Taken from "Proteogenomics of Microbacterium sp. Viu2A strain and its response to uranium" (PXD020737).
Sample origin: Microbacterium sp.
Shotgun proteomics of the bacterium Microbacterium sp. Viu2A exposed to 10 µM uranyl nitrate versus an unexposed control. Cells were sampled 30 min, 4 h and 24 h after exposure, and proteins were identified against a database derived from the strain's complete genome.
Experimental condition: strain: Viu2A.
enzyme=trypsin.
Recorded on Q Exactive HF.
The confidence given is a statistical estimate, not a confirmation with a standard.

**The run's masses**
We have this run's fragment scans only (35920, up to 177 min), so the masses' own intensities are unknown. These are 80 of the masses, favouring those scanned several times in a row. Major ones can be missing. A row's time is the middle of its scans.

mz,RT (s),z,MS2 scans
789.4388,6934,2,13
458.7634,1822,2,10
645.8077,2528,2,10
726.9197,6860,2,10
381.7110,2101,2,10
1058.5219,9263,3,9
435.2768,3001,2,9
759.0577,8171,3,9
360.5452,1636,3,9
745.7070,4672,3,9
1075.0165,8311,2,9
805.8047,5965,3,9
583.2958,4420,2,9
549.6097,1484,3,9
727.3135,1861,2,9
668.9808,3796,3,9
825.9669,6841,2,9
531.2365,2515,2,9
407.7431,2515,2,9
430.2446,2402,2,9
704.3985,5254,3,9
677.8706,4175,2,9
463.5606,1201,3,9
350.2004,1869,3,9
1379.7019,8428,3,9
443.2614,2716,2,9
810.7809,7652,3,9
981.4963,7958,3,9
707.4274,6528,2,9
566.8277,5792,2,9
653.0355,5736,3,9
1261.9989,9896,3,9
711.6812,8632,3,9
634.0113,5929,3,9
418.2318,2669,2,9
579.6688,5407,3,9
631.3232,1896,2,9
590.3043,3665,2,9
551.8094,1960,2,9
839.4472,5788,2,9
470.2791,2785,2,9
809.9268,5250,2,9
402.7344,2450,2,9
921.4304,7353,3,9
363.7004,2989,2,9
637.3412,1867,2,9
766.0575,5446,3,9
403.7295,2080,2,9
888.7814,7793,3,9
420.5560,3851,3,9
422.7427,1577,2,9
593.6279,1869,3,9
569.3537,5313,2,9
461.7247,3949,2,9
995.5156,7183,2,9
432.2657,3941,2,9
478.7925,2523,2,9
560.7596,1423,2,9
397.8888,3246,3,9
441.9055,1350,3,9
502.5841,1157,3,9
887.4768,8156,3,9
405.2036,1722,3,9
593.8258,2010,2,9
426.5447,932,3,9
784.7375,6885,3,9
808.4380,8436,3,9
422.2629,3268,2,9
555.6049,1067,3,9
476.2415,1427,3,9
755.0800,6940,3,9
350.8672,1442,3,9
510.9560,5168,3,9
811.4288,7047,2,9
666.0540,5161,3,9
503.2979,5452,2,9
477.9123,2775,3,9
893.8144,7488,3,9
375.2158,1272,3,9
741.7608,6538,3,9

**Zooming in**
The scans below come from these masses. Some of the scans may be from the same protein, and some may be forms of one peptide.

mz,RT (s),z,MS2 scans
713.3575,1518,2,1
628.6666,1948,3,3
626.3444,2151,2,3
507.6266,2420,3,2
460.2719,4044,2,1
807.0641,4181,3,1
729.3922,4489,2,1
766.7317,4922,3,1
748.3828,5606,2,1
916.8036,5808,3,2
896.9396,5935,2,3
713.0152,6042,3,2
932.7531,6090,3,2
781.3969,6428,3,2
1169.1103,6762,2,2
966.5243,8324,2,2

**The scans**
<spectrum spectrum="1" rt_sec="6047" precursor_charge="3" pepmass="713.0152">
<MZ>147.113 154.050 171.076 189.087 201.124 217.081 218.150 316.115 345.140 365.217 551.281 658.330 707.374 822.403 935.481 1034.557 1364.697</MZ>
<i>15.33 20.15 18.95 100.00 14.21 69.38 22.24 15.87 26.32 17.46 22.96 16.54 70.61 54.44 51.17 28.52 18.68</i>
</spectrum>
Best candidate: SEQAEDISDKVLDGVADFAK
How sure: very high, 99%
From: Antitoxin (MLI01_03620, A0A4Y4B5B5, Microbacterium maritypicum)
Fragment assignments: 147.11 is y1+; 218.15 is y2+; 365.22 is y3+; 551.28 is y5+; 707.37 is y7+; 822.40 is y8+; 935.48 is y9+; 1034.56 is y10+; 1364.70 is y13+; 217.08 is b2+; 345.14 is b3+; 201.12 is y2-NH3+; 189.09 is a2+; 316.12 is internal-AED

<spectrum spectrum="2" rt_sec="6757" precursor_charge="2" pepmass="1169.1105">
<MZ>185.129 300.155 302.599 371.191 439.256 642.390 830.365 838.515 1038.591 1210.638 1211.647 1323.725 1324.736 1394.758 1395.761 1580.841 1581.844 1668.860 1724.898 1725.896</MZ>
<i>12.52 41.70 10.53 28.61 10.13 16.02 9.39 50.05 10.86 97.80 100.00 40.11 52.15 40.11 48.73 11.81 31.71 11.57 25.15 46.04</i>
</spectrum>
Best candidate: ALDALEGSWAIGDEAPVTGPIVR
How sure: very high, 99%
From: Thymidine phosphorylase (NMQ05_06255, A0ACD4B9M8, Microbacterium maritypicum)
Fragment assignments: 642.39 is y6+; 838.52 is y8+; 1038.59 is y10+; 1210.64 is y12+; 1323.73 is y13+; 1394.76 is y14+; 1580.84 is y15+; 1724.90 is y17+; 185.13 is b2+; 300.16 is b3+; 371.19 is b4+; 1211.65 is y12+ isotope; 1324.74 is y13+ isotope; 1395.76 is y14+ isotope; 1725.90 is y17+ isotope

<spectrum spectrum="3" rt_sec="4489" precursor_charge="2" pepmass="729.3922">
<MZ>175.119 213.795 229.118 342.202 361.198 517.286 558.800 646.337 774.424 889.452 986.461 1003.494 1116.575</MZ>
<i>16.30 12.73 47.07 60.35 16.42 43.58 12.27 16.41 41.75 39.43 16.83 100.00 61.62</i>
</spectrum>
Best candidate: LDILNDKEGVWR
How sure: very high, 99%
From: Succinate dehydrogenase iron-sulfur subunit (NMQ05_06185, A0ACD4B9V7, Microbacterium maritypicum)
Fragment assignments: 175.12 is y1+; 361.20 is y2+; 517.29 is y4+; 774.42 is y6+; 889.45 is y7+; 1003.49 is y8+; 1116.58 is y9+; 229.12 is b2+; 342.20 is b3+; 986.46 is y8-NH3+

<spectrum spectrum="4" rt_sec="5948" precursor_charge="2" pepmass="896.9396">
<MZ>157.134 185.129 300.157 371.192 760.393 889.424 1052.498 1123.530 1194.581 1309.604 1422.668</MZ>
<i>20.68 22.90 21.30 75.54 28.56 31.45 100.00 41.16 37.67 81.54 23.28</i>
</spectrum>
Best candidate: ALADLDAAYEAAESAGVR
How sure: high, 90%
From: Enoyl-CoA hydratase/isomerase family protein (PWF71_05025, A0AAJ6ASG0, Microbacterium maritypicum)
Fragment assignments: 760.39 is y8+; 889.42 is y9+; 1052.50 is y10+; 1123.53 is y11+; 1194.58 is y12+; 1309.60 is y13+; 1422.67 is y14+; 185.13 is b2+; 371.19 is b4+; 157.13 is a2+; 300.16 is internal-LAD

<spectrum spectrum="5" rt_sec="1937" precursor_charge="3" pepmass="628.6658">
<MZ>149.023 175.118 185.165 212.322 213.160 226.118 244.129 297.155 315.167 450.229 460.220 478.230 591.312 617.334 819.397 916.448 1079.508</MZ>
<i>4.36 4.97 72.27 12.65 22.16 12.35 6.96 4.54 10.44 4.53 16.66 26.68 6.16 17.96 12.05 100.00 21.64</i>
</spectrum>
Best candidate: none found

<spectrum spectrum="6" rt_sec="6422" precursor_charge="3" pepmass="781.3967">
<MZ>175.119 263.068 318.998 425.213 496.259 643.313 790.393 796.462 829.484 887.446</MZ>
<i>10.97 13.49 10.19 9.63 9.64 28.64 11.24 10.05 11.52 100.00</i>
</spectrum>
Best candidate: GLPLEKDLVVDM(ox)EPFFASYR
How sure: high, 90%
From: Succinate dehydrogenase iron-sulfur subunit (NMQ05_06185, A0ACD4B9V7, Microbacterium maritypicum)
Fragment assignments: 175.12 is y1+; 425.21 is y3+; 496.26 is y4+; 643.31 is y5+; 790.39 is y6+; 887.45 is y7+; 263.07 is internal-DM(ox)

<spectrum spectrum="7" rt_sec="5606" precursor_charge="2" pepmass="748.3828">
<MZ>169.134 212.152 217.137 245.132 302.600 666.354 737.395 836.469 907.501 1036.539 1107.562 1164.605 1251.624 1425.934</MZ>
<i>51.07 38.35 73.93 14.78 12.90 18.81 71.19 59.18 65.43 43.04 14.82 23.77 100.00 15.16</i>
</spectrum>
Best candidate: LMSGAEAVASGLFSR
How sure: very high, 99%
From: Enoyl-CoA hydratase/isomerase family protein (PWF71_05025, A0AAJ6ASG0, Microbacterium maritypicum)
Fragment assignments: 666.35 is y6+; 737.40 is y7+; 836.47 is y8+; 907.50 is y9+; 1036.54 is y10+; 1107.56 is y11+; 1164.61 is y12+; 1251.62 is y13+; 245.13 is b2+; 217.14 is a2+

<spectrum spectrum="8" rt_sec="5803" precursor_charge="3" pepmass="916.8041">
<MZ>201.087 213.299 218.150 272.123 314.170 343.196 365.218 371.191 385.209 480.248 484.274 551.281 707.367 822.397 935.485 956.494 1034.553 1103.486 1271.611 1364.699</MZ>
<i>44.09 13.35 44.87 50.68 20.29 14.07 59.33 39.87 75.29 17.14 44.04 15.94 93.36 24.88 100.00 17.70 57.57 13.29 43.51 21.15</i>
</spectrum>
Relative to scan 1, this peptide measures about 611.37 Da heavier. The peaks in common include that scan's y2+, y3+, y5+, y7+, y8+, y9+, y10+ and y13+. Shifted by that mass: scan 1's b3+ to 956.49 (b9+ here).
Best candidate: IAEAVKSEQAEDISDKVLDGVADFAK
How sure: very high, 99%
From: Antitoxin (MLI01_03620, A0A4Y4B5B5, Microbacterium maritypicum)
Fragment assignments: 218.15 is y2+; 365.22 is y3+; 480.25 is y4+; 551.28 is y5+; 707.37 is y7+; 822.40 is y8+; 935.49 is y9+; 1034.55 is y10+; 1364.70 is y13+; 314.17 is b3+; 385.21 is b4+; 484.27 is b5+; 956.49 is b9+; 1271.61 is b12+; 201.09 is internal-AE; 272.12 is internal-AEA; 343.20 is internal-DKV; 371.19 is internal-AEAV

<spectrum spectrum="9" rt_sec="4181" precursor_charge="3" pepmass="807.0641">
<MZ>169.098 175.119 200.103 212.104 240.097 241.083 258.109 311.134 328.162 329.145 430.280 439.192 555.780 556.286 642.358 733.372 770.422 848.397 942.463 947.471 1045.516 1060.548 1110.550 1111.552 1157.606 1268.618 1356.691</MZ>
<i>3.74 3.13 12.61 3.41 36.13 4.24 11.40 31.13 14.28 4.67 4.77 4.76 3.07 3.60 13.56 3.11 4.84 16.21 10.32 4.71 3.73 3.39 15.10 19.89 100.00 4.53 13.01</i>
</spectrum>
Best candidate: unknown

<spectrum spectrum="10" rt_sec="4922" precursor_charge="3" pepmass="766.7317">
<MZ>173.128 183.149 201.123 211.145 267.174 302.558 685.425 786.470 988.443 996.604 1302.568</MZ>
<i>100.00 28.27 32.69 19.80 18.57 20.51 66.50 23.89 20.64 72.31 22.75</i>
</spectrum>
Best candidate: TVYAHTEWQDAPITPSVLAAK
How sure: high, 90%
From: Metal-dependent transcriptional regulator (NMQ05_16485, A0ACD4B5F3, Microbacterium maritypicum)
Fragment assignments: 685.43 is y7+; 786.47 is y8+; 996.60 is y10+; 201.12 is b2+; 988.44 is b8+; 1302.57 is b11+; 173.13 is a2+; 183.15 is internal-PI-CO; 211.15 is internal-PI

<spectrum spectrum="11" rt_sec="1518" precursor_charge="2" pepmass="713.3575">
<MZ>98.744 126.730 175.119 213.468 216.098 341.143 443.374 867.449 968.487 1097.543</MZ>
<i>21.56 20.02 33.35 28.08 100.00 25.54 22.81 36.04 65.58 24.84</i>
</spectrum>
Best candidate: TNIETGQAEHGLR
How sure: high, 90%
From: DUF1684 domain-containing protein (PWF71_17405, A0AAJ5VB95, Microbacterium maritypicum)
Fragment assignments: 175.12 is y1+; 867.45 is y8+; 968.49 is y9+; 1097.54 is y10+; 216.10 is b2+

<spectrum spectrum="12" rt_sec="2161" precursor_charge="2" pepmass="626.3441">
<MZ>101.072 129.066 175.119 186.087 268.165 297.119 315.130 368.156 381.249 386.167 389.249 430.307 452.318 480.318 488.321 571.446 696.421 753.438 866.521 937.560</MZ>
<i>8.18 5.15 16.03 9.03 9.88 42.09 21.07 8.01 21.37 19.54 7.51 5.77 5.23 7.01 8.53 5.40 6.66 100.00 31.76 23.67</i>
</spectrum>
Best candidate: EGQAIGAHVTLR
How sure: very high, 99%
From: 50S ribosomal protein L5 (rplE, A0ACD4B3S2, Microbacterium maritypicum)
Fragment assignments: 175.12 is y1+; 389.25 is y3+; 488.32 is y4+; 696.42 is y6+; 753.44 is y7+; 866.52 is y8+; 937.56 is y9+; 315.13 is b3+; 386.17 is b4+; 297.12 is b3-H2O+; 368.16 is b4-H2O+; 129.07 is internal-GA; 186.09 is internal-GQ; 101.07 is Imm-Q

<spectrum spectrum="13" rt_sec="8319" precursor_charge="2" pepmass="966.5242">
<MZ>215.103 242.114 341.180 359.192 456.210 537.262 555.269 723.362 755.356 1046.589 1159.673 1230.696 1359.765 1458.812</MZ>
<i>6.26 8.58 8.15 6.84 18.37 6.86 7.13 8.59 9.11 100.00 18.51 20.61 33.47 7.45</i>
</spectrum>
Best candidate: DVTGTVEAIPLIASSIMSK
How sure: high, 90%
From: Thymidine phosphorylase (NMQ05_06255, A0ACD4B9M8, Microbacterium maritypicum)
Fragment assignments: 723.36 is y7+; 1046.59 is y10+; 1159.67 is y11+; 1230.70 is y12+; 1359.77 is y13+; 1458.81 is y14+; 215.10 is b2+; 456.21 is b5-H2O+; 555.27 is b6-H2O+; 755.36 is b8-H2O+; 359.19 is internal-VTGT

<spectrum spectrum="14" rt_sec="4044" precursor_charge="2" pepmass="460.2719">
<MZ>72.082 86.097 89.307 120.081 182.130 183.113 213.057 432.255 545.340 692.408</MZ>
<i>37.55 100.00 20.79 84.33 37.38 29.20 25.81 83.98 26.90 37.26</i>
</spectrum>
Best candidate: QVFLSIGR
How sure: high, 90%
From: CBS domain-containing protein (NMQ05_11720, A0ACD4B2M4, Microbacterium maritypicum)
Fragment assignments: 432.26 is y4+; 545.34 is y5+; 692.41 is y6+; 72.08 is Imm-V; 86.10 is Imm-L/I; 120.08 is Imm-F

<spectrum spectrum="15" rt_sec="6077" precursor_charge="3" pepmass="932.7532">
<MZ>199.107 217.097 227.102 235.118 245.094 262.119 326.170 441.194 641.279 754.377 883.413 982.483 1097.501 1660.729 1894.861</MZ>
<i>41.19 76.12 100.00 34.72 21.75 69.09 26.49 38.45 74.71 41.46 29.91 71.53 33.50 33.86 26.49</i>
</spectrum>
Best candidate: FNPEVDAEPHWVDYDVELYSTDR
How sure: high, 90%
From: Succinate dehydrogenase iron-sulfur subunit (NMQ05_06185, A0ACD4B9V7, Microbacterium maritypicum)
Fragment assignments: 641.28 is y5+; 754.38 is y6+; 883.41 is y7+; 982.48 is y8+; 1097.50 is y9+; 1660.73 is y13+; 1894.86 is y15+; 262.12 is b2+; 245.09 is b2-NH3+; 199.11 is internal-PE-CO; 227.10 is internal-PE; 235.12 is internal-PH; 326.17 is internal-PEV; 441.19 is internal-PEVD

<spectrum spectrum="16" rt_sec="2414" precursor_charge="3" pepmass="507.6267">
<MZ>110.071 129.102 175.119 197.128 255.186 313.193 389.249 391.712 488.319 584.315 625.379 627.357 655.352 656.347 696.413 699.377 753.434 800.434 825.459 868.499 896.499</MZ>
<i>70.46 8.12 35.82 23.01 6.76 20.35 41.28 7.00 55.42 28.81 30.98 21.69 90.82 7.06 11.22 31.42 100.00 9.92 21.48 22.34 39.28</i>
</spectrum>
Against scan 12, the neutral mass is about 269.18 Da heavier. Shared peaks include scan 12's y1+, y3+, y4+, y6+ and y7+. Shifted by that mass: that scan's b3+ to 584.32 (b5+ here), b4+ to 655.35 (b6+ here).
Best candidate: LREGQAIGAHVTLR
How sure: very high, 99%
From: 50S ribosomal protein L5 (rplE, A0ACD4B3S2, Microbacterium maritypicum)
Fragment assignments: 175.12 is y1+; 389.25 is y3+; 488.32 is y4+; 625.38 is y5+; 313.19 is y5++; 696.41 is y6+; 753.43 is y7+; 584.32 is b5+; 655.35 is b6+; 825.46 is b8+; 896.50 is b9+; 627.36 is a6+; 868.50 is a9+; 110.07 is Imm-H

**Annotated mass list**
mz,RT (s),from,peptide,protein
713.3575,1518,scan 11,TNIETGQAEHGLR,DUF1684 domain-containing protein (A0AAJ5VB95)
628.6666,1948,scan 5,no label,-
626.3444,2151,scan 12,EGQAIGAHVTLR,rplE
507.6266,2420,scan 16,LREGQAIGAHVTLR,rplE
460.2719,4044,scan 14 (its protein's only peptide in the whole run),QVFLSIGR,CBS domain-containing protein (A0ACD4B2M4) (rests on one peptide)
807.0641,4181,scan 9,no label,-
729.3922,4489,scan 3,LDILNDKEGVWR,Succinate dehydrogenase iron-sulfur subunit (A0ACD4B9V7)
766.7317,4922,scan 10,TVYAHTEWQDAPITPSVLAAK,Metal-dependent transcriptional regulator (A0ACD4B5F3)
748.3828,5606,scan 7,LMSGAEAVASGLFSR,Enoyl-CoA hydratase/isomerase family protein (A0AAJ6ASG0)
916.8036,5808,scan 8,IAEAVKSEQAEDISDKVLDGVADFAK,Antitoxin (A0A4Y4B5B5)
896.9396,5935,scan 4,ALADLDAAYEAAESAGVR,Enoyl-CoA hydratase/isomerase family protein (A0AAJ6ASG0)
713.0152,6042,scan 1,SEQAEDISDKVLDGVADFAK,Antitoxin (A0A4Y4B5B5)
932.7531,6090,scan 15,FNPEVDAEPHWVDYDVELYSTDR,Succinate dehydrogenase iron-sulfur subunit (A0ACD4B9V7)
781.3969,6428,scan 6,GLPLEKDLVVDM(ox)EPFFASYR,Succinate dehydrogenase iron-sulfur subunit (A0ACD4B9V7)
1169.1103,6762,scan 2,ALDALEGSWAIGDEAPVTGPIVR,Thymidine phosphorylase (A0ACD4B9M8)
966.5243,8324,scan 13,DVTGTVEAIPLIASSIMSK,Thymidine phosphorylase (A0ACD4B9M8)

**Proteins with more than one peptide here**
- Scans 1 and 8: 2 peptides of Antitoxin (MLI01_03620, A0A4Y4B5B5, Microbacterium maritypicum). These scans cover residues 41-66 of its 90 residues.
- Scans 2 and 13: 2 peptides of Thymidine phosphorylase (NMQ05_06255, A0ACD4B9M8, Microbacterium maritypicum). These scans cover residues 182-200 and 410-432 of its 437 residues.
- Scans 3, 6 and 15: 3 peptides of Succinate dehydrogenase iron-sulfur subunit (NMQ05_06185, A0ACD4B9V7, Microbacterium maritypicum). These scans cover residues 30-52, 114-133 and 211-222 of its 255 residues.
- Scans 4 and 7: 2 peptides of Enoyl-CoA hydratase/isomerase family protein (PWF71_05025, A0AAJ6ASG0, Microbacterium maritypicum). These scans cover residues 28-45 and 161-175 of its 256 residues.
- Scans 12 and 16: 2 peptides of 50S ribosomal protein L5 (rplE, A0ACD4B3S2, Microbacterium maritypicum). These scans cover residues 91-104 of its 196 residues.